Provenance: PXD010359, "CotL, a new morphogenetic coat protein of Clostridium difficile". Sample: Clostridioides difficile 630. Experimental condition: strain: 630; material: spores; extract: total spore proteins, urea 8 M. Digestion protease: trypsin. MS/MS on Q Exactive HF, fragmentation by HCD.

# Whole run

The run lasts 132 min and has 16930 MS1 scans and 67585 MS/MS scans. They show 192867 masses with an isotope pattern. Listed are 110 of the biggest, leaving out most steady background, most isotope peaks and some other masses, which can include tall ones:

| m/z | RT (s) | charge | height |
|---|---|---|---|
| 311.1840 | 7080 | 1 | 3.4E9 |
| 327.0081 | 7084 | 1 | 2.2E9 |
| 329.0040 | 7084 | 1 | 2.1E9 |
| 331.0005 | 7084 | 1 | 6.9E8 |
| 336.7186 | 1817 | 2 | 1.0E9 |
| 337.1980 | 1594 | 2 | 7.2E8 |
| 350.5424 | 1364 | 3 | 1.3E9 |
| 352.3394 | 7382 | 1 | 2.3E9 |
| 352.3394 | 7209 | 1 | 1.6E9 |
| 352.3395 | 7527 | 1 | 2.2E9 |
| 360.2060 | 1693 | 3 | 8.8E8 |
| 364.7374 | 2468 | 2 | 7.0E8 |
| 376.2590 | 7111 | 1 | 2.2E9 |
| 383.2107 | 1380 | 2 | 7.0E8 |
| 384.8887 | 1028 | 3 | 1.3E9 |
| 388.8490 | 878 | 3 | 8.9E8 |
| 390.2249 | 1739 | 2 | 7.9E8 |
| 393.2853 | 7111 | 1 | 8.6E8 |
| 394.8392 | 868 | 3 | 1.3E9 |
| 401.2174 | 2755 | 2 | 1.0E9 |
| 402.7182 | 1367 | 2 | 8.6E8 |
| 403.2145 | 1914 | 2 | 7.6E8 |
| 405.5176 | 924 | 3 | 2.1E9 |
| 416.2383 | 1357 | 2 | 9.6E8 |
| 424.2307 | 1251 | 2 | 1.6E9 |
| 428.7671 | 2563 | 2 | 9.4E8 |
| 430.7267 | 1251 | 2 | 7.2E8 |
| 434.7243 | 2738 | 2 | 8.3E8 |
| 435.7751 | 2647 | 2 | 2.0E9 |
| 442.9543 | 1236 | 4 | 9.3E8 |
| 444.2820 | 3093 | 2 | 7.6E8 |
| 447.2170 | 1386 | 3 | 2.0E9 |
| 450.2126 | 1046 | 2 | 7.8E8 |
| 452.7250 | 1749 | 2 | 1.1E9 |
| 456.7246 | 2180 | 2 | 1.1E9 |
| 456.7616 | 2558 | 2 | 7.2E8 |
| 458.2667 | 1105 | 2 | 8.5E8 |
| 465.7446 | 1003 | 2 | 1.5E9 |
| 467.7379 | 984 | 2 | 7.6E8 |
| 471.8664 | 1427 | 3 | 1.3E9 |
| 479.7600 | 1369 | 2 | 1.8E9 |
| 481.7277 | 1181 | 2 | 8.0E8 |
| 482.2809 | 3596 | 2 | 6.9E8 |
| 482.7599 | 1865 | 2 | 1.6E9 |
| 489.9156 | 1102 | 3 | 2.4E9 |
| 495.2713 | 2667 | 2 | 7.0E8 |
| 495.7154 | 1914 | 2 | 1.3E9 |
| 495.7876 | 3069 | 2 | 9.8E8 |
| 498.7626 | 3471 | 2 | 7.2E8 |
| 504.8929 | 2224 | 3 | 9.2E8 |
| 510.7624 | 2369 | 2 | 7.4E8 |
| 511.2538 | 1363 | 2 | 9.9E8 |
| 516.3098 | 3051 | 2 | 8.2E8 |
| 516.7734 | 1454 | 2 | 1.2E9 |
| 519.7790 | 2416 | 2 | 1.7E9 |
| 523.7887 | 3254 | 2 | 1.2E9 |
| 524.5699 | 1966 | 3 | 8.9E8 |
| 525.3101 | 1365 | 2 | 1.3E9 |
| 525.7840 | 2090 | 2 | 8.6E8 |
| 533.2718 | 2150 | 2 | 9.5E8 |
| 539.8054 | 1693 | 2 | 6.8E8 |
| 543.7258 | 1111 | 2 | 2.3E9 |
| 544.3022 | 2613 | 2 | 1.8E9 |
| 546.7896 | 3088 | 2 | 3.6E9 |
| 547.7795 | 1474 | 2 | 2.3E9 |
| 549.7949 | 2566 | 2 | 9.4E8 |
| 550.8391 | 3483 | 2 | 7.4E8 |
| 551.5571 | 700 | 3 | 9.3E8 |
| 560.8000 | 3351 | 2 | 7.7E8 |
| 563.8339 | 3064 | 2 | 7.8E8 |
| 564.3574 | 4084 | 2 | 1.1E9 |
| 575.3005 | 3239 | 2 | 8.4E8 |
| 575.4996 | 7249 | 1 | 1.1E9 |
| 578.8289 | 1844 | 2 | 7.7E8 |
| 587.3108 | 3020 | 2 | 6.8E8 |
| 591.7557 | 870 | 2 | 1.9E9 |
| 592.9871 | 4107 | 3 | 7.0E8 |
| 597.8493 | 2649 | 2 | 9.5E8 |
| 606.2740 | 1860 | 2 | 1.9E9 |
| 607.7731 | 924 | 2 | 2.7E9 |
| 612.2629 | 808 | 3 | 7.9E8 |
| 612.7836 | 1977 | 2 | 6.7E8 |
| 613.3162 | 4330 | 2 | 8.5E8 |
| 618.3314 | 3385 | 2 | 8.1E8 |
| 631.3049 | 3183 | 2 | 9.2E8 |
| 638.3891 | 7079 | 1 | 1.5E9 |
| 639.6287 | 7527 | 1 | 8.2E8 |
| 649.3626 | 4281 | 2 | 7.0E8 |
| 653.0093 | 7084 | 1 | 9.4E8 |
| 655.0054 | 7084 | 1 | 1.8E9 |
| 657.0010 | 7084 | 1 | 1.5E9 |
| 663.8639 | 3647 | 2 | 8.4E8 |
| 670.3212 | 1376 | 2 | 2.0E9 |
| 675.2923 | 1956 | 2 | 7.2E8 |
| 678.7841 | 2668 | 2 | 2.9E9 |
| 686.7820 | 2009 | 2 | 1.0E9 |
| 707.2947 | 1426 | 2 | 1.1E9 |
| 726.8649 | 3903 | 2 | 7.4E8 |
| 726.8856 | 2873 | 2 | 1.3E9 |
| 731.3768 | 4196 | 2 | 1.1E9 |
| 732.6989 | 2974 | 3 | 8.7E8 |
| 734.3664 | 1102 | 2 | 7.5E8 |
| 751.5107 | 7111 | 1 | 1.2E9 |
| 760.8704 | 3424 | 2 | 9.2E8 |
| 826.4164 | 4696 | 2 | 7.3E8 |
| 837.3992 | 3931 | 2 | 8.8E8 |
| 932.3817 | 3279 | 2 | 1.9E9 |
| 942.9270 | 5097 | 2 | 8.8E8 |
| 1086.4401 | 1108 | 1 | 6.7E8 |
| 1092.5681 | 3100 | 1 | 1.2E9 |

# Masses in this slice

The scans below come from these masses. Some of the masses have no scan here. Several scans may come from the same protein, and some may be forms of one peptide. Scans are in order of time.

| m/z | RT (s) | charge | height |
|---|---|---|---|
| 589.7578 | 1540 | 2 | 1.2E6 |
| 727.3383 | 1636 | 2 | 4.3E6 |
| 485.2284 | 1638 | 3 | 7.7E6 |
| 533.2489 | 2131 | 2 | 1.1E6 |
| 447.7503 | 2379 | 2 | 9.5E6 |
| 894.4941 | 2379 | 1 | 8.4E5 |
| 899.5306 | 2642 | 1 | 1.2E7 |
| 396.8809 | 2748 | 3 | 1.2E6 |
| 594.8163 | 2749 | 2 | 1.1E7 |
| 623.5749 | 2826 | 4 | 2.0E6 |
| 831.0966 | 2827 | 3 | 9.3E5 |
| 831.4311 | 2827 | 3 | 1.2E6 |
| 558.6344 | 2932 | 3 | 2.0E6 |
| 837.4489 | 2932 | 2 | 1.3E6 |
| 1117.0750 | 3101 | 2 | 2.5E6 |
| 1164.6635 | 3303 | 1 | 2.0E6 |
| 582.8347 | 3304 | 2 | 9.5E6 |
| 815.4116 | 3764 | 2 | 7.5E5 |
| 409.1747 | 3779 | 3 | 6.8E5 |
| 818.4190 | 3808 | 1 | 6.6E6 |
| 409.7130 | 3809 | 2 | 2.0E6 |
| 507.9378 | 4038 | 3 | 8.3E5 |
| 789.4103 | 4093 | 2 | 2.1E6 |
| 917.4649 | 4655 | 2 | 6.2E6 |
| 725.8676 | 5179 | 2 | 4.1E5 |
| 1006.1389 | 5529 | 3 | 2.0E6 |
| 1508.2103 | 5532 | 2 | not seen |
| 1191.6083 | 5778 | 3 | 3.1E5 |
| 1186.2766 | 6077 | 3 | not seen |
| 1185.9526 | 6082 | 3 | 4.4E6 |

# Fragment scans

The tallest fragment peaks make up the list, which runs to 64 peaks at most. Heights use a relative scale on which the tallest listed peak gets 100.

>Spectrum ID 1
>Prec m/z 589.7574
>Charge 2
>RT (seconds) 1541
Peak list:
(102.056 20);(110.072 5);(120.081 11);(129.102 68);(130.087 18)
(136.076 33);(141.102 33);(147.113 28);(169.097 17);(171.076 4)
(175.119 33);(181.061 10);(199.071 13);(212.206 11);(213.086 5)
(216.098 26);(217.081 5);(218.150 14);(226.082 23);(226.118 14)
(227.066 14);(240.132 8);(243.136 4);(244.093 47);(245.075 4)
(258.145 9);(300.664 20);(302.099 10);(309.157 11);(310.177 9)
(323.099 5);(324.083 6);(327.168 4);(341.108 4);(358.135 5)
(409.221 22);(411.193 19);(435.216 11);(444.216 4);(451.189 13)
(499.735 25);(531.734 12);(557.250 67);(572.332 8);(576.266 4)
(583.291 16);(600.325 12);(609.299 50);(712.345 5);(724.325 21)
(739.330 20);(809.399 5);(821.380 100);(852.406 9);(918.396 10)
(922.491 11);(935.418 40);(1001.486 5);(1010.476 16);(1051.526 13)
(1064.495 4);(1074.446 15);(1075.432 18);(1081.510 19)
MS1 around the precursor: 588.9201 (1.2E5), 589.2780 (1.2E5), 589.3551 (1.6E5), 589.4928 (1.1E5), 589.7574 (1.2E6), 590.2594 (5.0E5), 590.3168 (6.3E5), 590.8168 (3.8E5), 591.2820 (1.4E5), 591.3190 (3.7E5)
Interpretation: NENPDAESFR (0.99)
From: L-serine dehydratase (sdaB, Q17ZW7)
Fragment ions: 175.119 -> y1+, 409.221 -> y3+, 609.299 -> y5+, 724.325 -> y6+, 821.380 -> y7+, 411.193 -> y7++, 935.418 -> y8+, 244.093 -> b2+, 358.135 -> b3+, 918.396 -> y8-NH3+, 226.082 -> b2-H2O+, 227.066 -> b2-NH3+, 341.108 -> b3-NH3+, 216.098 -> a2+, 102.056 -> imm(E), 120.081 -> imm(F)

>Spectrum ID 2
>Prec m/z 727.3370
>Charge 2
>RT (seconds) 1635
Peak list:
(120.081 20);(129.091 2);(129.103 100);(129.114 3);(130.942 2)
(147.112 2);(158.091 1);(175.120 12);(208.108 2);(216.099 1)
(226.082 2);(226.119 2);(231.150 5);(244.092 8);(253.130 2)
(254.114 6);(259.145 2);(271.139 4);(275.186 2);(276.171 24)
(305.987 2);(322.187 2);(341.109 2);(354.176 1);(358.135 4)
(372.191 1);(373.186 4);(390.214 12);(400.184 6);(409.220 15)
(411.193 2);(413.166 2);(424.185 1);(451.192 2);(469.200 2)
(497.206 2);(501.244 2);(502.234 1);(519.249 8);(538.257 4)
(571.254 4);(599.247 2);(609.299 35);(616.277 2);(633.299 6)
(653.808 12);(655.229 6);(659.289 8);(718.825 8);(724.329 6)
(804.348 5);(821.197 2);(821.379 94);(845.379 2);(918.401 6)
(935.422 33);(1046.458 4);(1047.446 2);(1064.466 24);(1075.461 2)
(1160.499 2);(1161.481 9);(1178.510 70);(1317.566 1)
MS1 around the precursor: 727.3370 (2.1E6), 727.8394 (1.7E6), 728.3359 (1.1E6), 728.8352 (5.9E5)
Compared with scan 1, the neutral mass is about 275.16 Da heavier. Recurring here: scan 1's y1+, y3+, y5+, y6+, y7+, y7++ and y8+. Moved by the same mass: scan 1's b3+ to 633.299 (b5+ here).
Interpretation: FKNENPDAESFR (0.99)
From: L-serine dehydratase (sdaB, Q17ZW7)
Fragment ions: 175.120 -> y1+, 322.187 -> y2+, 409.220 -> y3+, 538.257 -> y4+, 609.299 -> y5+, 724.329 -> y6+, 821.379 -> y7+, 411.193 -> y7++, 935.422 -> y8+, 1064.466 -> y9+, 1178.510 -> y10+, 653.808 -> y11++, 276.171 -> b2+, 390.214 -> b3+, 633.299 -> b5+, 845.379 -> b7+, 158.091 -> y1-NH3+, 804.348 -> y7-NH3+, 918.401 -> y8-NH3+, 1046.458 -> y9-H2O+, 1047.446 -> y9-NH3+, 1160.499 -> y10-H2O+, 1161.481 -> y10-NH3+, 259.145 -> b2-NH3+, 373.186 -> b3-NH3+, 501.244 -> b4-H2O+, 502.234 -> b4-NH3+, 616.277 -> b5-NH3+, 718.825 -> p-NH3++, 216.099 -> internal NE-CO, 226.082 -> internal NE-H2O, 244.092 -> internal NE, 354.176 -> internal KNE-H2O, 358.135 -> internal NEN, 372.191 -> internal KNE, 413.166 -> internal PDAE, 120.081 -> imm(F), 129.114 -> imm(R)

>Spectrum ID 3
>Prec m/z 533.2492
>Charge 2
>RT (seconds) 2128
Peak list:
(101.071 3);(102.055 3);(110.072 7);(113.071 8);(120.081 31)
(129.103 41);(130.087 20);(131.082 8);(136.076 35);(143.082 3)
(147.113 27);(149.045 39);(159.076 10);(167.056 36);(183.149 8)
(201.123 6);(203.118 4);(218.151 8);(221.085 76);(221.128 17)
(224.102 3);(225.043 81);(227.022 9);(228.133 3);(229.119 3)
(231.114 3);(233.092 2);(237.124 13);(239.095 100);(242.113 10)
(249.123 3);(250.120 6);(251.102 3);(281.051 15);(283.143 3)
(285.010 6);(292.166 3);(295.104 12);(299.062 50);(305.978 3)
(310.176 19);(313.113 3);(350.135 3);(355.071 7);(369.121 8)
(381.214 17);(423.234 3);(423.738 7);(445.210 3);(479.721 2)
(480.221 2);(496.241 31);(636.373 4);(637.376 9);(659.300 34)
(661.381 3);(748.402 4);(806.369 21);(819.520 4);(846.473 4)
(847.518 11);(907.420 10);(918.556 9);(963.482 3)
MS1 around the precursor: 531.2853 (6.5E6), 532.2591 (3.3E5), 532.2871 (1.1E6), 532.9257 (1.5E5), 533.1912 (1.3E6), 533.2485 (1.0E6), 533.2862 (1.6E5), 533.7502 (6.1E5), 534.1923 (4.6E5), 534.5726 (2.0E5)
Interpretation: ASTFYN(deam)AYK (0.99)
From: L-serine dehydratase (sdaB, Q17ZW7)
Fragment ions: 147.113 -> y1+, 310.176 -> y2+, 381.214 -> y3+, 496.241 -> y4+, 659.300 -> y5+, 806.369 -> y6+, 907.420 -> y7+, 159.076 -> b2+, 129.103 -> y1-H2O+, 130.087 -> y1-NH3+, 292.166 -> y2-H2O+, 445.210 -> y7-H2O++, 242.113 -> b3-H2O+, 131.082 -> a2+, 350.135 -> internal YN(deam)A, 120.081 -> imm(F), 136.076 -> imm(Y)

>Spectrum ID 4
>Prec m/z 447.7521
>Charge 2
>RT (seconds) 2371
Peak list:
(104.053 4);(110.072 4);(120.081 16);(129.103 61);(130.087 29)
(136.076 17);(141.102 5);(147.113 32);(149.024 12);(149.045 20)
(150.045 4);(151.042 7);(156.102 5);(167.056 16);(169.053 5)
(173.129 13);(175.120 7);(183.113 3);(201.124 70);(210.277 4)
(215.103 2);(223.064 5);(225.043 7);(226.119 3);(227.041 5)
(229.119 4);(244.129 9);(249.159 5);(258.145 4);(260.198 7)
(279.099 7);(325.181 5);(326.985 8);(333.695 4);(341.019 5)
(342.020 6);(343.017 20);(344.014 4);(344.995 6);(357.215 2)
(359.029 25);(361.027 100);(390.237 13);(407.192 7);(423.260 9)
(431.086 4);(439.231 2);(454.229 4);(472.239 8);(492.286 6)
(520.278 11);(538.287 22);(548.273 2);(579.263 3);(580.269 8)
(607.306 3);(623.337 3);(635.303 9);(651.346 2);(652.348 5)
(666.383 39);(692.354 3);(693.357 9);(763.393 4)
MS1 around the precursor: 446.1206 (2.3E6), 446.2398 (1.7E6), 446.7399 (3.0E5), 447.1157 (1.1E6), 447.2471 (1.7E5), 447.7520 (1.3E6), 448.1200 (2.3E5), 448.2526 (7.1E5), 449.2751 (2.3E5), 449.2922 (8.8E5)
Interpretation: DIKDYIK (0.99)
From: L-serine dehydratase (sdaB, Q17ZW7)
Fragment ions: 147.113 -> y1+, 260.198 -> y2+, 423.260 -> y3+, 538.287 -> y4+, 666.383 -> y5+, 333.695 -> y5++, 390.237 -> y6++, 229.119 -> b2+, 357.215 -> b3+, 472.239 -> b4+, 635.303 -> b5+, 129.103 -> y1-H2O+, 130.087 -> y1-NH3+, 520.278 -> y4-H2O+, 325.181 -> y5-NH3++, 454.229 -> b4-H2O+, 201.124 -> a2+, 607.306 -> a5+, 407.192 -> internal KDY, 136.076 -> imm(Y)

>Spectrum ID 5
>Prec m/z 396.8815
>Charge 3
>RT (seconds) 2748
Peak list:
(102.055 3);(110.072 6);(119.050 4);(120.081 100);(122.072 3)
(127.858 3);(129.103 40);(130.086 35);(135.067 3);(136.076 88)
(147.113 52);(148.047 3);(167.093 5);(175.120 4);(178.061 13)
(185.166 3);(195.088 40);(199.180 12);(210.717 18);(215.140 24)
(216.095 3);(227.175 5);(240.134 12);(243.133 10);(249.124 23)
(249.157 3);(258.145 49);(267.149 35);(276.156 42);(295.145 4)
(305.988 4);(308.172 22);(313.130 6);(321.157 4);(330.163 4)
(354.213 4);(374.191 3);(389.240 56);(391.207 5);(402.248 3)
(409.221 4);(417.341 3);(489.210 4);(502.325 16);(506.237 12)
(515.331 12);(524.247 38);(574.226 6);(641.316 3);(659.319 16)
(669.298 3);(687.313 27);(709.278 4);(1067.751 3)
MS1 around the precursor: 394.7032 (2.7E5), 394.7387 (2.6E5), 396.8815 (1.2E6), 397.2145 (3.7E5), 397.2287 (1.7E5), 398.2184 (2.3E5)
Interpretation: GHLTDYIIEK (0.99)
From: L-serine dehydratase (sdaB, Q17ZW7)
Fragment ions: 147.113 -> y1+, 276.156 -> y2+, 389.240 -> y3+, 502.325 -> y4+, 195.088 -> b2+, 308.172 -> b3+, 409.221 -> b4+, 524.247 -> b5+, 687.313 -> b6+, 129.103 -> y1-H2O+, 130.086 -> y1-NH3+, 258.145 -> y2-H2O+, 506.237 -> b5-H2O+, 669.298 -> b6-H2O+, 167.093 -> a2+, 659.319 -> a6+, 391.207 -> p-NH3+++, 199.180 -> internal II-CO, 215.140 -> internal LT, 227.175 -> internal II, 243.133 -> internal IE, 102.055 -> imm(E), 110.072 -> imm(H), 136.076 -> imm(Y)

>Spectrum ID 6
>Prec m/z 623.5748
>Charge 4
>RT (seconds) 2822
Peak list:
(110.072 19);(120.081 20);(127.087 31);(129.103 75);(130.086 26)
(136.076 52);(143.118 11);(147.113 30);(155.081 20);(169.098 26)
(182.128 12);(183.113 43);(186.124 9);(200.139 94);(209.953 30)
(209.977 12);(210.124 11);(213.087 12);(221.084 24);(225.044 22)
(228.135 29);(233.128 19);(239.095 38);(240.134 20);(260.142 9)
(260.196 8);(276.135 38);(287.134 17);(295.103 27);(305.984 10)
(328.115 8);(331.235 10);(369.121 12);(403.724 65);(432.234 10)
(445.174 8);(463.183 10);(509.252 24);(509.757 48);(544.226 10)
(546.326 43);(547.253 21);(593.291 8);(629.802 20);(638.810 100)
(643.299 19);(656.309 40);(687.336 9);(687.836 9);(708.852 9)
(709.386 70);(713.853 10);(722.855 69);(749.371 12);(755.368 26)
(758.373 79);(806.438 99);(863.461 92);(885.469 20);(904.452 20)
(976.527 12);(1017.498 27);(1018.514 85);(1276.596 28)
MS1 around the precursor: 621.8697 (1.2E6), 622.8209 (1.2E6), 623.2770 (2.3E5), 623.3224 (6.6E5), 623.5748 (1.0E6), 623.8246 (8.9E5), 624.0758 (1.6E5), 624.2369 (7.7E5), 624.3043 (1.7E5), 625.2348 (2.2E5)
Interpretation: MKHEVIHTNDAPAALGPYSQAIK (0.99)
From: Translation inhibitor endoribonuclease (CD630_25130, Q182K0)
Fragment ions: 147.113 -> y1+, 260.196 -> y2+, 331.235 -> y3+, 546.326 -> y5+, 709.386 -> y6+, 806.438 -> y7+, 403.724 -> y7++, 863.461 -> y8+, 432.234 -> y8++, 260.142 -> b2+, 1276.596 -> b11+, 638.810 -> b11++, 687.336 -> b12++, 722.855 -> b13++, 758.373 -> b14++, 129.103 -> y1-H2O+, 130.086 -> y1-NH3+, 629.802 -> b11-H2O++, 713.853 -> b13-H2O++, 749.371 -> b14-H2O++, 127.087 -> internal GP-CO, 155.081 -> internal GP, 169.098 -> internal AP, 240.134 -> internal APA, 287.134 -> internal SQA, 547.253 -> internal PYSQA, 110.072 -> imm(H), 136.076 -> imm(Y), 687.836 -> b12++ iso1

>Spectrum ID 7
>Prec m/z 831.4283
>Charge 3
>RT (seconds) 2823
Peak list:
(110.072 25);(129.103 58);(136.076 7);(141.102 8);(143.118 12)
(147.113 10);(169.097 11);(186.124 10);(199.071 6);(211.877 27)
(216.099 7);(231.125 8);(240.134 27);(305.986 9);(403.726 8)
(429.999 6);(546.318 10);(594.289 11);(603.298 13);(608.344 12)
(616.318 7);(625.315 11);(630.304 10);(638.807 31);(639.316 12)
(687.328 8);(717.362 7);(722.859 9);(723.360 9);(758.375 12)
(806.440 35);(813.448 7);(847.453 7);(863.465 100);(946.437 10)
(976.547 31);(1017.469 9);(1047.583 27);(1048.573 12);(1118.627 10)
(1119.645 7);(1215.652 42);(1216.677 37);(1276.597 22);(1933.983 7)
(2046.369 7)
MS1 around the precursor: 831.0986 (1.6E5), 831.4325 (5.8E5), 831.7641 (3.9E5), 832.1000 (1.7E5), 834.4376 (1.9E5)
Interpretation: MKHEVIHTNDAPAALGPYSQAIK isolated at M+1 (0.90)
From: Translation inhibitor endoribonuclease (CD630_25130, Q182K0)
Fragment ions: 147.113 -> y1+, 546.318 -> y5+, 806.440 -> y7+, 403.726 -> y7++, 863.465 -> y8+, 976.547 -> y9+, 1047.583 -> y10+, 1118.627 -> y11+, 1215.652 -> y12+, 608.344 -> y12++, 625.315 -> b5+, 603.298 -> b10++, 1276.597 -> b11+, 638.807 -> b11++, 687.328 -> b12++, 722.859 -> b13++, 758.375 -> b14++, 129.103 -> y1-H2O+, 594.289 -> b10-H2O++, 630.304 -> b11-NH3++, 141.102 -> internal AP-CO, 169.097 -> internal AP, 216.099 -> internal TN, 240.134 -> internal APA, 110.072 -> imm(H), 136.076 -> imm(Y), 723.360 -> b13++ iso1

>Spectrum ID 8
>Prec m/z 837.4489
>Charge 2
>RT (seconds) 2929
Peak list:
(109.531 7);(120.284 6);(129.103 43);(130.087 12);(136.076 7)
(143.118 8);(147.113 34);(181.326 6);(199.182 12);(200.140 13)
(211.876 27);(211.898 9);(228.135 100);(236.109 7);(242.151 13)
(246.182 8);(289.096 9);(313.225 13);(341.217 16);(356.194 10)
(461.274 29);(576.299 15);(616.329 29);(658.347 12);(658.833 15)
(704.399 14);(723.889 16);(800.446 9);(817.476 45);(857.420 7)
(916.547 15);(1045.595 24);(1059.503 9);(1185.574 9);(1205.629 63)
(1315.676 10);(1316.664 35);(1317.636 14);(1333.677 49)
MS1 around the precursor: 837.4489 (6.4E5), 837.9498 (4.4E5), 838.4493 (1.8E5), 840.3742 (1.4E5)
Interpretation: GGIIQC(cam)EVLKDNTVK (0.99)
From: Phenazine biosynthesis PhzC/PhzF protein (CD630_17610, Q186X0)
Fragment ions: 147.113 -> y1+, 246.182 -> y2+, 461.274 -> y4+, 576.299 -> y5+, 704.399 -> y6+, 817.476 -> y7+, 916.547 -> y8+, 1045.595 -> y9+, 1205.629 -> y10+, 1333.677 -> y11+, 723.889 -> y12++, 228.135 -> b3+, 341.217 -> b4+, 857.420 -> b8+, 129.103 -> y1-H2O+, 130.087 -> y1-NH3+, 800.446 -> y7-NH3+, 1315.676 -> y11-H2O+, 1316.664 -> y11-NH3+, 658.347 -> y11-H2O++, 658.833 -> y11-NH3++, 200.140 -> a3+, 313.225 -> a4+, 242.151 -> internal IQ, 289.096 -> internal QC(cam)

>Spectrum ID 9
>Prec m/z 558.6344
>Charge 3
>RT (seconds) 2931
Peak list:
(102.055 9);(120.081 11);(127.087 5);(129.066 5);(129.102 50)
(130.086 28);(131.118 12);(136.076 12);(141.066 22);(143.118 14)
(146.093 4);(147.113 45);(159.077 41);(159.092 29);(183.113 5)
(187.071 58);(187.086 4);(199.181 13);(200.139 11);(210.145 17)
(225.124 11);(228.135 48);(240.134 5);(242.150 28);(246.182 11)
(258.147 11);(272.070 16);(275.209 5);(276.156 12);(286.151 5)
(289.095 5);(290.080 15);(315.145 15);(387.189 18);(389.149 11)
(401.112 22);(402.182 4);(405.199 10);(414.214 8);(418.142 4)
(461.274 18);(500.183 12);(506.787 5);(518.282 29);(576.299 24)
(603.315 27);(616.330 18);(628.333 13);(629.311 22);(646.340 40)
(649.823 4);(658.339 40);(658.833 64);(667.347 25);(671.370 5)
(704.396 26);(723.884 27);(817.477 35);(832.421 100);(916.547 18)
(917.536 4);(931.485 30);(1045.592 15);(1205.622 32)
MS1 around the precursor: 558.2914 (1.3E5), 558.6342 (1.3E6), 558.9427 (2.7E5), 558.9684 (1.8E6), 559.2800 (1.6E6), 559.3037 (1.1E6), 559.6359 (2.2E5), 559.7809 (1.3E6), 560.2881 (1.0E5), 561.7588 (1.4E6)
Same neutral mass as scan 8, in a different charge state and at about the same time. Shared peaks include scan 8's y4+, y5+, y6+, y7+, y8+, y9+, y10+ and y12++.
Interpretation: GGIIQC(cam)EVLKDNTVK (0.99)
From: Phenazine biosynthesis PhzC/PhzF protein (CD630_17610, Q186X0)
Fragment ions: 147.113 -> y1+, 246.182 -> y2+, 461.274 -> y4+, 576.299 -> y5+, 704.396 -> y6+, 817.477 -> y7+, 916.547 -> y8+, 1045.592 -> y9+, 1205.622 -> y10+, 603.315 -> y10++, 667.347 -> y11++, 723.884 -> y12++, 228.135 -> b3+, 629.311 -> b6+, 129.102 -> y1-H2O+, 130.086 -> y1-NH3+, 658.339 -> y11-H2O++, 658.833 -> y11-NH3++, 200.139 -> a3+, 389.149 -> internal C(cam)EV, 402.182 -> internal IQC(cam), 418.142 -> internal QC(cam)E, 102.055 -> imm(E)
Probable second peptide in the scan: GEVWQIEEK/2 at m/z 559.28, with 187.071 -> b2+, 276.156 -> y2+, 405.199 -> y3+, 518.282 -> y4+, 646.340 -> y5+, 832.421 -> y6+, 931.485 -> y7+

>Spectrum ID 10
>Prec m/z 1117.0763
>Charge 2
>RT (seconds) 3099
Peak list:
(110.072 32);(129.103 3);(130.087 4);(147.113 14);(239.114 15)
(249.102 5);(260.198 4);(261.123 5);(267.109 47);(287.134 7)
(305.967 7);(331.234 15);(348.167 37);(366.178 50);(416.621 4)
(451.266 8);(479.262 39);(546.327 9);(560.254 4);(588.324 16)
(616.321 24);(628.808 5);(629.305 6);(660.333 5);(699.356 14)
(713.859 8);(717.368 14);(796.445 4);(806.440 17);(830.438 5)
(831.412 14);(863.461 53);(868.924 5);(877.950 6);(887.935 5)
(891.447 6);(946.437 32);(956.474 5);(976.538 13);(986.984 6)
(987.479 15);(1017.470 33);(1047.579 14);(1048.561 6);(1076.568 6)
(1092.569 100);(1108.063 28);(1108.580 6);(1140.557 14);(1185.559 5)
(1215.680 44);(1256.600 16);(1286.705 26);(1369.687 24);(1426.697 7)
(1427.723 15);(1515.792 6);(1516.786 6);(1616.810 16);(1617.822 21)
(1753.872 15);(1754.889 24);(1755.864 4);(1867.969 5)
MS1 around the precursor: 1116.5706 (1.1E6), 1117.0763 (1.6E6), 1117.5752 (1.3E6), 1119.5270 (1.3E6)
Interpretation: HEVIHTNDAPAALGPYSQAIK isolated at M+1 (0.99)
From: Translation inhibitor endoribonuclease (CD630_25130, Q182K0)
Fragment ions: 147.113 -> y1+, 260.198 -> y2+, 331.234 -> y3+, 546.327 -> y5+, 806.440 -> y7+, 863.461 -> y8+, 976.538 -> y9+, 1047.579 -> y10+, 1215.680 -> y12+, 1286.705 -> y13+, 1515.792 -> y15+, 1616.810 -> y16+, 1753.872 -> y17+, 267.109 -> b2+, 366.178 -> b3+, 479.262 -> b4+, 616.321 -> b5+, 717.368 -> b6+, 831.412 -> b7+, 946.437 -> b8+, 1017.470 -> b9+, 1185.559 -> b11+, 1256.600 -> b12+, 628.808 -> b12++, 1369.687 -> b13+, 1426.697 -> b14+, 713.859 -> b14++, 986.984 -> b19++, 129.103 -> y1-H2O+, 130.087 -> y1-NH3+, 868.924 -> y17-NH3++, 249.102 -> b2-H2O+, 348.167 -> b3-H2O+, 699.356 -> b6-H2O+, 1755.864 -> b17-H2O+, 239.114 -> a2+, 451.266 -> a4+, 588.324 -> a5+, 1108.063 -> p-NH3++, 261.123 -> internal PY, 287.134 -> internal SQA, 660.333 -> internal PYSQAI, 110.072 -> imm(H), 629.305 -> b12++ iso1, 987.479 -> b19++ iso1, 1516.786 -> y15+ iso1, 1617.822 -> y16+ iso1, 1754.889 -> y17+ iso1

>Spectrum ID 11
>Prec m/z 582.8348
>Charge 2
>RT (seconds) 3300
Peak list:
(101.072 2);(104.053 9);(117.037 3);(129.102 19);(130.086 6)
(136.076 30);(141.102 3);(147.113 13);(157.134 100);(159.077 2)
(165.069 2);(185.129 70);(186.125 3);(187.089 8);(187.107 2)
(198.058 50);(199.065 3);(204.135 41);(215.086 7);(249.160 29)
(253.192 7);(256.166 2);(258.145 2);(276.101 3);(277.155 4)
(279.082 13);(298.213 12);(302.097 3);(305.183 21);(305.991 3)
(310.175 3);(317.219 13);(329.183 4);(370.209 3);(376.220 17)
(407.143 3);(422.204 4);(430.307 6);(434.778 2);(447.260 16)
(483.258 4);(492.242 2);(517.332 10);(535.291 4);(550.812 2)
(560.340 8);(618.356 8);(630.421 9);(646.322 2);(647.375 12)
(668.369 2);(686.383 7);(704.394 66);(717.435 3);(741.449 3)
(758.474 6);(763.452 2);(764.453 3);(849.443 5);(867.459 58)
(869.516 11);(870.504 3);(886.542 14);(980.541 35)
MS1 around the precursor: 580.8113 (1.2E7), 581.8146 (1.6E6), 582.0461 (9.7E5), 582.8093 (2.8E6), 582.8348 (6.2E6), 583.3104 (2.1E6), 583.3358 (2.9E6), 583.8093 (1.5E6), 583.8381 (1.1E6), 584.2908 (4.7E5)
Interpretation: AILYGSLAATGK (0.99)
From: L-serine dehydratase (sdaB, Q17ZW7)
Fragment ions: 147.113 -> y1+, 204.135 -> y2+, 305.183 -> y3+, 376.220 -> y4+, 447.260 -> y5+, 560.340 -> y6+, 647.375 -> y7+, 704.394 -> y8+, 867.459 -> y9+, 980.541 -> y10+, 185.129 -> b2+, 298.213 -> b3+, 129.102 -> y1-H2O+, 130.086 -> y1-NH3+, 186.125 -> y2-H2O+, 187.107 -> y2-NH3+, 686.383 -> y8-H2O+, 849.443 -> y9-H2O+, 157.134 -> a2+, 159.077 -> internal TG, 249.160 -> internal LY-CO, 256.166 -> internal LAA, 258.145 -> internal GSL, 277.155 -> internal LY, 329.183 -> internal GSLA, 136.076 -> imm(Y)
Probable second peptide in the scan: MM(ox)QQLSLLGK/2 at m/z 582.81, with 279.082 -> b2+, 317.219 -> y3+, 407.143 -> b3+, 517.332 -> y5+, 630.421 -> y6+, 758.474 -> y7+, 886.542 -> y8+

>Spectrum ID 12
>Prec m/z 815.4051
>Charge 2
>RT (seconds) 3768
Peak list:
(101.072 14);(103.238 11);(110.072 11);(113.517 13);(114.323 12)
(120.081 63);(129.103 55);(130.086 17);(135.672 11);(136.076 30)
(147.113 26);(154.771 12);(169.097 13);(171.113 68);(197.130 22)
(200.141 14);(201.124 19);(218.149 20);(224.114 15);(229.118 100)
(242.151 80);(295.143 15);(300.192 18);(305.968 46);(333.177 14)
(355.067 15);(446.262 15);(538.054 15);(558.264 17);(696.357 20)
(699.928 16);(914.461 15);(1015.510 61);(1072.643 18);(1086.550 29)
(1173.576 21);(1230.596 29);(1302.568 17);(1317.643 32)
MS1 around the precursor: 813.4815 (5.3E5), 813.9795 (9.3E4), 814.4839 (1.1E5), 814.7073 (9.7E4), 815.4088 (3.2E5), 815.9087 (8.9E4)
Interpretation: LGAASGSATAFSYDLAK (0.90)
From: Tagatose-6-phosphate kinase (fruK, Q185E1)
Fragment ions: 147.113 -> y1+, 218.149 -> y2+, 446.262 -> y4+, 696.357 -> y6+, 914.461 -> y8+, 1015.510 -> y9+, 1086.550 -> y10+, 1173.576 -> y11+, 1230.596 -> y12+, 1317.643 -> y13+, 171.113 -> b2+, 242.151 -> b3+, 129.103 -> y1-H2O+, 130.086 -> y1-NH3+, 200.141 -> y2-H2O+, 201.124 -> y2-NH3+, 229.118 -> internal DL, 120.081 -> imm(F), 136.076 -> imm(Y)

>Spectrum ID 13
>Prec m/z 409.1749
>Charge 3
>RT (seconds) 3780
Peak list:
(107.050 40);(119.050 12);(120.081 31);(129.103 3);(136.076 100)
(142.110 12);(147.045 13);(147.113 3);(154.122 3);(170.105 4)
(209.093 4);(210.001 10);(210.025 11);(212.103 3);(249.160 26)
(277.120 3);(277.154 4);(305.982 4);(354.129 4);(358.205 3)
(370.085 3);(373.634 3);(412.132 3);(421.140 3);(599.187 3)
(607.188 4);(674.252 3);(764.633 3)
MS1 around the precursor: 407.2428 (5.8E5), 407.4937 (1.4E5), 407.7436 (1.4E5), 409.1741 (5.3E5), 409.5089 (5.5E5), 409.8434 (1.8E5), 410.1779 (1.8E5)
Interpretation: unassigned

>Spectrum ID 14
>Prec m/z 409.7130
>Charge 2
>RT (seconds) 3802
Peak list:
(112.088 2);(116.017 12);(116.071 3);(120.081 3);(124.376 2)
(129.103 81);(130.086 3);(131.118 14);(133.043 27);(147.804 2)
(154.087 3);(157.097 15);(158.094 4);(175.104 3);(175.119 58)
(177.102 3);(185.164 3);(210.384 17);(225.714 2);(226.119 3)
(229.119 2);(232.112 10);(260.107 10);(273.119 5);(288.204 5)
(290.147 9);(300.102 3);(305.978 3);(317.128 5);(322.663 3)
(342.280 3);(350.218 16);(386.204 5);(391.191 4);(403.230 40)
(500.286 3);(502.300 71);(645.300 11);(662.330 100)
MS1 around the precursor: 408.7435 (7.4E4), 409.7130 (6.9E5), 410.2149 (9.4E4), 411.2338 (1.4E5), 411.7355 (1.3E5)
Interpretation: GVC(cam)VLDR (0.99)
From: Phenazine biosynthesis PhzC/PhzF protein (CD630_17610, Q186X0)
Fragment ions: 175.119 -> y1+, 290.147 -> y2+, 403.230 -> y3+, 502.300 -> y4+, 662.330 -> y5+, 157.097 -> b2+, 317.128 -> b3+, 158.094 -> y1-NH3+, 273.119 -> y2-NH3+, 386.204 -> y3-NH3+, 645.300 -> y5-NH3+, 322.663 -> y5-H2O++, 129.103 -> a2+, 229.119 -> internal LD, 232.112 -> internal VC(cam)-CO, 260.107 -> internal VC(cam), 112.088 -> imm(R-NH3), 133.043 -> imm(C(cam))

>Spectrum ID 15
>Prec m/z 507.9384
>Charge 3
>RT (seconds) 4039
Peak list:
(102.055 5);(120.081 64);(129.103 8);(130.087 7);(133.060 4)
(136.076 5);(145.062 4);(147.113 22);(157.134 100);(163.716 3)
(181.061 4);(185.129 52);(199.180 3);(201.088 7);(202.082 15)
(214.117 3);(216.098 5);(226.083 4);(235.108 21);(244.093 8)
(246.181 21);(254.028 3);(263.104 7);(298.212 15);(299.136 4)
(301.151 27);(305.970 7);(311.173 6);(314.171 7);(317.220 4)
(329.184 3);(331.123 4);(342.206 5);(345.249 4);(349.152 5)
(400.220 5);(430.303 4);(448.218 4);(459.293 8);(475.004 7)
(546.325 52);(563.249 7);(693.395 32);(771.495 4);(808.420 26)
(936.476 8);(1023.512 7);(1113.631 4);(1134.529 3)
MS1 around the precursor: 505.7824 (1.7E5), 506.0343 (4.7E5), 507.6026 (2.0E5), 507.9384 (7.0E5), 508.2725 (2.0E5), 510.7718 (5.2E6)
Interpretation: AILAESGADFSNVVK isolated at M+1 (0.99)
From: Translation inhibitor endoribonuclease (CD630_25130, Q182K0)
Fragment ions: 147.113 -> y1+, 246.181 -> y2+, 345.249 -> y3+, 459.293 -> y4+, 546.325 -> y5+, 693.395 -> y6+, 808.420 -> y7+, 936.476 -> y9+, 1023.512 -> y10+, 185.129 -> b2+, 298.212 -> b3+, 129.103 -> y1-H2O+, 130.087 -> y1-NH3+, 157.134 -> a2+, 145.062 -> internal SG, 201.088 -> internal AE, 202.082 -> internal SN, 214.117 -> internal NV, 216.098 -> internal SGA, 235.108 -> internal FS, 244.093 -> internal GAD, 263.104 -> internal DF, 301.151 -> internal SNV, 314.171 -> internal LAE, 331.123 -> internal SGAD, 349.152 -> internal FSN, 400.220 -> internal SNVV, 448.218 -> internal FSNV, 102.055 -> imm(E), 120.081 -> imm(F)

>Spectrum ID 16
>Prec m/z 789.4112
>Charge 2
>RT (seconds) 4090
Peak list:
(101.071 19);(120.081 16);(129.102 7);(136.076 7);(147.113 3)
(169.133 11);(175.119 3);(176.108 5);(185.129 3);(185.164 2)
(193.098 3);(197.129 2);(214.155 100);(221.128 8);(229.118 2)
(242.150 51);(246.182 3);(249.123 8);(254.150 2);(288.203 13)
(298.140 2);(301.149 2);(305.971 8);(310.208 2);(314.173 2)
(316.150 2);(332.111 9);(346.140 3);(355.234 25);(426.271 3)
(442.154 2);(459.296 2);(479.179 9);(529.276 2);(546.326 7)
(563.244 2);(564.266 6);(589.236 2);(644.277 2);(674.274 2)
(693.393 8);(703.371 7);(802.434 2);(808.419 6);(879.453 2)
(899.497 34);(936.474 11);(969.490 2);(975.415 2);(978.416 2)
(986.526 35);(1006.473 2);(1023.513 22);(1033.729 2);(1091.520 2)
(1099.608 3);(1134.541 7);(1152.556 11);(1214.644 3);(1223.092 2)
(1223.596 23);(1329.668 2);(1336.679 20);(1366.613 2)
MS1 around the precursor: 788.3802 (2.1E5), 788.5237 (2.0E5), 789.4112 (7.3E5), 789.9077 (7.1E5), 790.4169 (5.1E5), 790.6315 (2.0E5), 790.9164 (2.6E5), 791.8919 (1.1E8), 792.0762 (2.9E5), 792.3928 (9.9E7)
Interpretation: (cam)-AILAESGADFSNVVK (0.70) or something unlisted (0.30)
From: Translation inhibitor endoribonuclease (CD630_25130, Q182K0), if the peptide is right
Fragment ions: 147.113 -> y1+, 246.182 -> y2+, 459.296 -> y4+, 546.326 -> y5+, 693.393 -> y6+, 808.419 -> y7+, 879.453 -> y8+, 936.474 -> y9+, 1023.513 -> y10+, 1152.556 -> y11+, 1223.596 -> y12+, 1336.679 -> y13+, 242.150 -> b2+, 355.234 -> b3+, 426.271 -> b4+, 129.102 -> y1-H2O+, 1134.541 -> y11-H2O+, 101.071 -> a1+, 214.155 -> a2+, 185.129 -> internal LA, 301.149 -> internal SNV, 314.173 -> internal LAE, 120.081 -> imm(F)

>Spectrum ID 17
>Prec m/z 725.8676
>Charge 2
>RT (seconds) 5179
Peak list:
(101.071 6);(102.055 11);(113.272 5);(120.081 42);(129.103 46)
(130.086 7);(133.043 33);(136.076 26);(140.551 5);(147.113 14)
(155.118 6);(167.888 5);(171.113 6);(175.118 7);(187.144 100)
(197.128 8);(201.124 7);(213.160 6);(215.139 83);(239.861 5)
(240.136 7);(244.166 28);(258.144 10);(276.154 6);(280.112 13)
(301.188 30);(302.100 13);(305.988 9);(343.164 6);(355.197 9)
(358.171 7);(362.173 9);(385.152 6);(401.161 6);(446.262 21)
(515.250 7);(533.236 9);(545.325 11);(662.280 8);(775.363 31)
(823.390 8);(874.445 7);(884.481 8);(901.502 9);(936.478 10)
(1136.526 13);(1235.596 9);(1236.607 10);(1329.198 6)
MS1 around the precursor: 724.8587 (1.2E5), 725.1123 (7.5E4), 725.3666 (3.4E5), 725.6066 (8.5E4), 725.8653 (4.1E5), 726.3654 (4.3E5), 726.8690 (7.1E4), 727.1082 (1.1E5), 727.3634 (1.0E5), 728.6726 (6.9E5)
Interpretation: TLVDFVLEC(cam)EPK isolated at M+1 (0.99)
From: L-serine dehydratase (sdaB, Q17ZW7)
Fragment ions: 147.113 -> y1+, 244.166 -> y2+, 533.236 -> y4+, 662.280 -> y5+, 775.363 -> y6+, 1136.526 -> y9+, 1235.596 -> y10+, 215.139 -> b2+, 129.103 -> y1-H2O+, 130.086 -> y1-NH3+, 355.197 -> y3-H2O+, 197.128 -> b2-H2O+, 187.144 -> a2+, 213.160 -> internal LV, 362.173 -> internal VDF, 102.055 -> imm(E), 120.081 -> imm(F), 133.043 -> imm(C(cam)), 1236.607 -> y10+ iso1

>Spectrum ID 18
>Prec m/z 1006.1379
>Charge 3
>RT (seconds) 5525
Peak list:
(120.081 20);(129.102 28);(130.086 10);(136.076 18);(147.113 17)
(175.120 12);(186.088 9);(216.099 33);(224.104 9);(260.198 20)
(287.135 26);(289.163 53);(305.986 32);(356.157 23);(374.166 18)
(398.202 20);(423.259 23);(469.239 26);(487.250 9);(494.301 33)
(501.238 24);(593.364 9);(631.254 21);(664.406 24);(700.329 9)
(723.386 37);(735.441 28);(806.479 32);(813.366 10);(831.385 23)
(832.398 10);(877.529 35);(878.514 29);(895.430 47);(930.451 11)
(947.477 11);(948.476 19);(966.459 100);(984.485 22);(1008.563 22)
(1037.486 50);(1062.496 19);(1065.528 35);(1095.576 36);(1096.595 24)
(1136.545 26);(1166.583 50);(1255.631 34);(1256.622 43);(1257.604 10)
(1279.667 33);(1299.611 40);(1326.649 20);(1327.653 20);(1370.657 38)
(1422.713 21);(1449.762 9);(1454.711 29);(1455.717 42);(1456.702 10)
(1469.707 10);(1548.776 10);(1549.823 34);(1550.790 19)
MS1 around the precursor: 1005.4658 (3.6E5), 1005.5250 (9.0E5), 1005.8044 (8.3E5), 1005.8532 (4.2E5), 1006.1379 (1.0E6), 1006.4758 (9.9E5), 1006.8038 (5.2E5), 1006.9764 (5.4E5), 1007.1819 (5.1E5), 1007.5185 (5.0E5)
Interpretation: TNASISGAEVGC(cam)QGEVGAAC(cam)SMAAAAVAYLK isolated at M+2 (0.95) or TNASISGAEVGC(cam)Q(deam)GEVGAAC(cam)SMAAAAVAYLK isolated at M+1 (0.05)
Either deamidation, or the instrument picked a heavier isotope.
From: L-serine dehydratase (sdaB, Q17ZW7)
Fragment ions (first sequence): 147.113 -> y1+, 260.198 -> y2+, 423.259 -> y3+, 494.301 -> y4+, 593.364 -> y5+, 664.406 -> y6+, 735.441 -> y7+, 806.479 -> y8+, 877.529 -> y9+, 1008.563 -> y10+, 1095.576 -> y11+, 1255.631 -> y12+, 1326.649 -> y13+, 1454.711 -> y15+, 216.099 -> b2+, 287.135 -> b3+, 374.166 -> b4+, 487.250 -> b5+, 831.385 -> b9+, 930.451 -> b10+, 129.102 -> y1-H2O+, 130.086 -> y1-NH3+, 356.157 -> b4-H2O+, 469.239 -> b5-H2O+, 813.366 -> b9-H2O+, 136.076 -> imm(Y), 1327.653 -> y13+ iso1, 1455.717 -> y15+ iso1

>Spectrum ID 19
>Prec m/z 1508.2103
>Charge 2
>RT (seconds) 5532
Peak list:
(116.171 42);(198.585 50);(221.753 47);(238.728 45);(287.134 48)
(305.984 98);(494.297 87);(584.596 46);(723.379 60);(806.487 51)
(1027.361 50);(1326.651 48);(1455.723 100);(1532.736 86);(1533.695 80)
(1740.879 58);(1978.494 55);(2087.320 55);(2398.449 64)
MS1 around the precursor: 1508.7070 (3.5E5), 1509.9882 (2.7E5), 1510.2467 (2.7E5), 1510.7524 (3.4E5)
Interpretation: TNASISGAEVGC(cam)QGEVGAAC(cam)SMAAAAVAYLK isolated at M+1 (0.60) or something unlisted (0.40)
From: L-serine dehydratase (sdaB, Q17ZW7), if the peptide is right
Fragment ions: 494.297 -> y4+, 806.487 -> y8+, 1326.651 -> y13+, 287.134 -> b3+

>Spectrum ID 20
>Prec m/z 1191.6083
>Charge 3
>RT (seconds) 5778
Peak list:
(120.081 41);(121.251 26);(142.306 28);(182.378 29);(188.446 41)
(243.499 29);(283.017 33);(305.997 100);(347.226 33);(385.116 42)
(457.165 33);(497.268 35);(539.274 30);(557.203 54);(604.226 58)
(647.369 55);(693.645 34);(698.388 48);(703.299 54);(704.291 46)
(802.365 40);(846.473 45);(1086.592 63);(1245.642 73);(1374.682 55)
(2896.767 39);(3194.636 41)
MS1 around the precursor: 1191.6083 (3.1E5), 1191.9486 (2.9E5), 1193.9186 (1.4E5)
Interpretation: AGNLLFVSGQVPLVPETM(ox)EVVEGDVQAQTAQSLK isolated at M+2 (0.55) or something unlisted (0.45)
From: Translation inhibitor endoribonuclease (CD630_25130, Q182K0), if the peptide is right
Fragment ions: 347.226 -> y3+, 647.369 -> y6+, 846.473 -> y8+, 1245.642 -> y12+, 1374.682 -> y13+, 1086.592 -> b11+, 698.388 -> b7-NH3+, 604.226 -> internal PETM(ox)E, 703.299 -> internal PETM(ox)EV, 120.081 -> imm(F)

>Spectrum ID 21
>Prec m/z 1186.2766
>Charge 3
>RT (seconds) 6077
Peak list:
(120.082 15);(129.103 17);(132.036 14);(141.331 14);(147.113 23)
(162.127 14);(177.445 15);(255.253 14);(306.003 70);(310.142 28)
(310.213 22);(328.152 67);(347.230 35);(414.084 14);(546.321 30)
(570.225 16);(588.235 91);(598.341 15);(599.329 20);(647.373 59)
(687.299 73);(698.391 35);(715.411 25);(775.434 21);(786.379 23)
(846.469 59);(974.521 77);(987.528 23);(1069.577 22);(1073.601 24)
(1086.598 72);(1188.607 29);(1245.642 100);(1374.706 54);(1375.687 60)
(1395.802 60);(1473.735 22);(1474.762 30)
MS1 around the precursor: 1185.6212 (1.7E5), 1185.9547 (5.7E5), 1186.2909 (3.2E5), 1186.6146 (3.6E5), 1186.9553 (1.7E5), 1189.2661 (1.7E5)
Interpretation: AGNLLFVSGQVPLVPETMEVVEGDVQAQTAQSLK isolated at M+2 (0.90)
From: Translation inhibitor endoribonuclease (CD630_25130, Q182K0)
Fragment ions: 147.113 -> y1+, 347.230 -> y3+, 546.321 -> y5+, 647.373 -> y6+, 775.434 -> y7+, 846.469 -> y8+, 974.521 -> y9+, 1073.601 -> y10+, 1188.607 -> y11+, 1245.642 -> y12+, 1374.706 -> y13+, 1473.735 -> y14+, 715.411 -> b7+, 987.528 -> b10+, 1086.598 -> b11+, 1395.802 -> b14+, 129.103 -> y1-H2O+, 598.341 -> b6-H2O+, 599.329 -> b6-NH3+, 698.391 -> b7-NH3+, 1069.577 -> b11-NH3+, 310.142 -> internal PET-H2O, 310.213 -> internal VPL, 328.152 -> internal PET, 588.235 -> internal PETME, 687.299 -> internal PETMEV, 120.082 -> imm(F)

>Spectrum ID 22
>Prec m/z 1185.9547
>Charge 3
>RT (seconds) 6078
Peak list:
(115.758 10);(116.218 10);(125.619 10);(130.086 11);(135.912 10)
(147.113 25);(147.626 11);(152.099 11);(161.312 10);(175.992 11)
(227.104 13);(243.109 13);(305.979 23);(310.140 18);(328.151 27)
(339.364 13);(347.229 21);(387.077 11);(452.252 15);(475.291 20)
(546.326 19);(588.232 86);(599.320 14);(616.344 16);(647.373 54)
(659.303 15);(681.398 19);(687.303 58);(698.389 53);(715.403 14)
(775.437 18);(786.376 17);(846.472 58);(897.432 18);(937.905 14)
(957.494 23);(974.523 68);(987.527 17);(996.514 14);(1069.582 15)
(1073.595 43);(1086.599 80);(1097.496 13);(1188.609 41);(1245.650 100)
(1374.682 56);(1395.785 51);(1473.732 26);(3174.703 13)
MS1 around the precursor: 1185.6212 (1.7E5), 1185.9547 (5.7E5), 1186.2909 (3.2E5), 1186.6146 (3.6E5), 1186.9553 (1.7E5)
Interpretation: AGNLLFVSGQVPLVPETMEVVEGDVQAQTAQSLK isolated at M+1 (0.99)
From: Translation inhibitor endoribonuclease (CD630_25130, Q182K0)
Fragment ions: 147.113 -> y1+, 347.229 -> y3+, 475.291 -> y4+, 546.326 -> y5+, 647.373 -> y6+, 775.437 -> y7+, 846.472 -> y8+, 974.523 -> y9+, 1073.595 -> y10+, 1188.609 -> y11+, 1245.650 -> y12+, 1374.682 -> y13+, 1473.732 -> y14+, 243.109 -> b3+, 616.344 -> b6+, 715.403 -> b7+, 987.527 -> b10+, 1086.599 -> b11+, 1395.785 -> b14+, 130.086 -> y1-NH3+, 957.494 -> y9-NH3+, 452.252 -> b5-NH3+, 599.320 -> b6-NH3+, 698.389 -> b7-NH3+, 1069.582 -> b11-NH3+, 227.104 -> internal PE, 310.140 -> internal PET-H2O, 328.151 -> internal PET, 588.232 -> internal PETME, 687.303 -> internal PETMEV

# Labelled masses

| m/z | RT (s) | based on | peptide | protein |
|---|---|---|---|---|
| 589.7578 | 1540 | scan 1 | NENPDAESFR | sdaB |
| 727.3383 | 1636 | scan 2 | FKNENPDAESFR | sdaB |
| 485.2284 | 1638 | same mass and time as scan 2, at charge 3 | FKNENPDAESFR | sdaB |
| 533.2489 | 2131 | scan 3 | ASTFYN(deam)AYK | sdaB |
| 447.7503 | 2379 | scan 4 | DIKDYIK | sdaB |
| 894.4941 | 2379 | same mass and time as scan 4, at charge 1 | DIKDYIK | sdaB |
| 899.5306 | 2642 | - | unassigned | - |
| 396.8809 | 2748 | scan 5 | GHLTDYIIEK | sdaB |
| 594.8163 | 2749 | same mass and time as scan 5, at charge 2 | GHLTDYIIEK | sdaB |
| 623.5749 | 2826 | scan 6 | MKHEVIHTNDAPAALGPYSQAIK | Translation inhibitor endoribonuclease (Q182K0) |
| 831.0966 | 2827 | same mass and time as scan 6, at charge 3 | MKHEVIHTNDAPAALGPYSQAIK | Translation inhibitor endoribonuclease (Q182K0) |
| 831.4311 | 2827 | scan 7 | MKHEVIHTNDAPAALGPYSQAIK isolated at M+1 | Translation inhibitor endoribonuclease (Q182K0) |
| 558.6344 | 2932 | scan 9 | GGIIQC(cam)EVLKDNTVK | Phenazine biosynthesis PhzC/PhzF protein (Q186X0) |
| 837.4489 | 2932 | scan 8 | GGIIQC(cam)EVLKDNTVK | Phenazine biosynthesis PhzC/PhzF protein (Q186X0) |
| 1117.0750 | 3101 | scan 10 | HEVIHTNDAPAALGPYSQAIK isolated at M+1 | Translation inhibitor endoribonuclease (Q182K0) |
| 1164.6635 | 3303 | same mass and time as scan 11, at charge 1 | AILYGSLAATGK | sdaB |
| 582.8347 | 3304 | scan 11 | AILYGSLAATGK | sdaB |
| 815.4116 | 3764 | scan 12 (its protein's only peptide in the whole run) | LGAASGSATAFSYDLAK | fruK (rests on one peptide) |
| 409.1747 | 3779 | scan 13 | unassigned | - |
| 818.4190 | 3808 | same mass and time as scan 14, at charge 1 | GVC(cam)VLDR | Phenazine biosynthesis PhzC/PhzF protein (Q186X0) |
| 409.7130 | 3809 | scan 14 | GVC(cam)VLDR | Phenazine biosynthesis PhzC/PhzF protein (Q186X0) |
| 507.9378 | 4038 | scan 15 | AILAESGADFSNVVK isolated at M+1 | Translation inhibitor endoribonuclease (Q182K0) |
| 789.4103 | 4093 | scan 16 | (cam)-AILAESGADFSNVVK (uncertain) | Translation inhibitor endoribonuclease (Q182K0), if the peptide is right |
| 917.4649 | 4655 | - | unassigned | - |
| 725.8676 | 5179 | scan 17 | TLVDFVLEC(cam)EPK isolated at M+1 | sdaB |
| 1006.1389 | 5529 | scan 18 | TNASISGAEVGC(cam)QGEVGAAC(cam)SMAAAAVAYLK isolated at M+2 | sdaB |
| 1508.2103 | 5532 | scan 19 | TNASISGAEVGC(cam)QGEVGAAC(cam)SMAAAAVAYLK isolated at M+1 (uncertain) | sdaB, if the peptide is right |
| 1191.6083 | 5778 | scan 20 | AGNLLFVSGQVPLVPETM(ox)EVVEGDVQAQTAQSLK isolated at M+2 (uncertain) | Translation inhibitor endoribonuclease (Q182K0), if the peptide is right |
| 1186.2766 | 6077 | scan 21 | AGNLLFVSGQVPLVPETMEVVEGDVQAQTAQSLK isolated at M+2 | Translation inhibitor endoribonuclease (Q182K0) |
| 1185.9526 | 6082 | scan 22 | AGNLLFVSGQVPLVPETMEVVEGDVQAQTAQSLK isolated at M+1 | Translation inhibitor endoribonuclease (Q182K0) |

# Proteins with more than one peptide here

- Scans 1, 2, 3, 4, 5, 11, 17 and 18: 8 peptides of L-serine dehydratase (sdaB, Q17ZW7). These scans cover residues 29-62, 143-161, 191-199 and 271-301 of its 397 residues. Scan 19 may belong here too.
- Scans 6, 7, 10, 15, 21 and 22: 4 peptides of Translation inhibitor endoribonuclease (CD630_25130, Q182K0). These scans cover residues 1-57 and 61-75 of its 126 residues. Scans 16 and 20 may belong here too.
- Scans 8, 9 and 14: 2 peptides of Phenazine biosynthesis PhzC/PhzF protein (CD630_17610, Q186X0). These scans cover residues 20-26 and 229-243 of its 260 residues.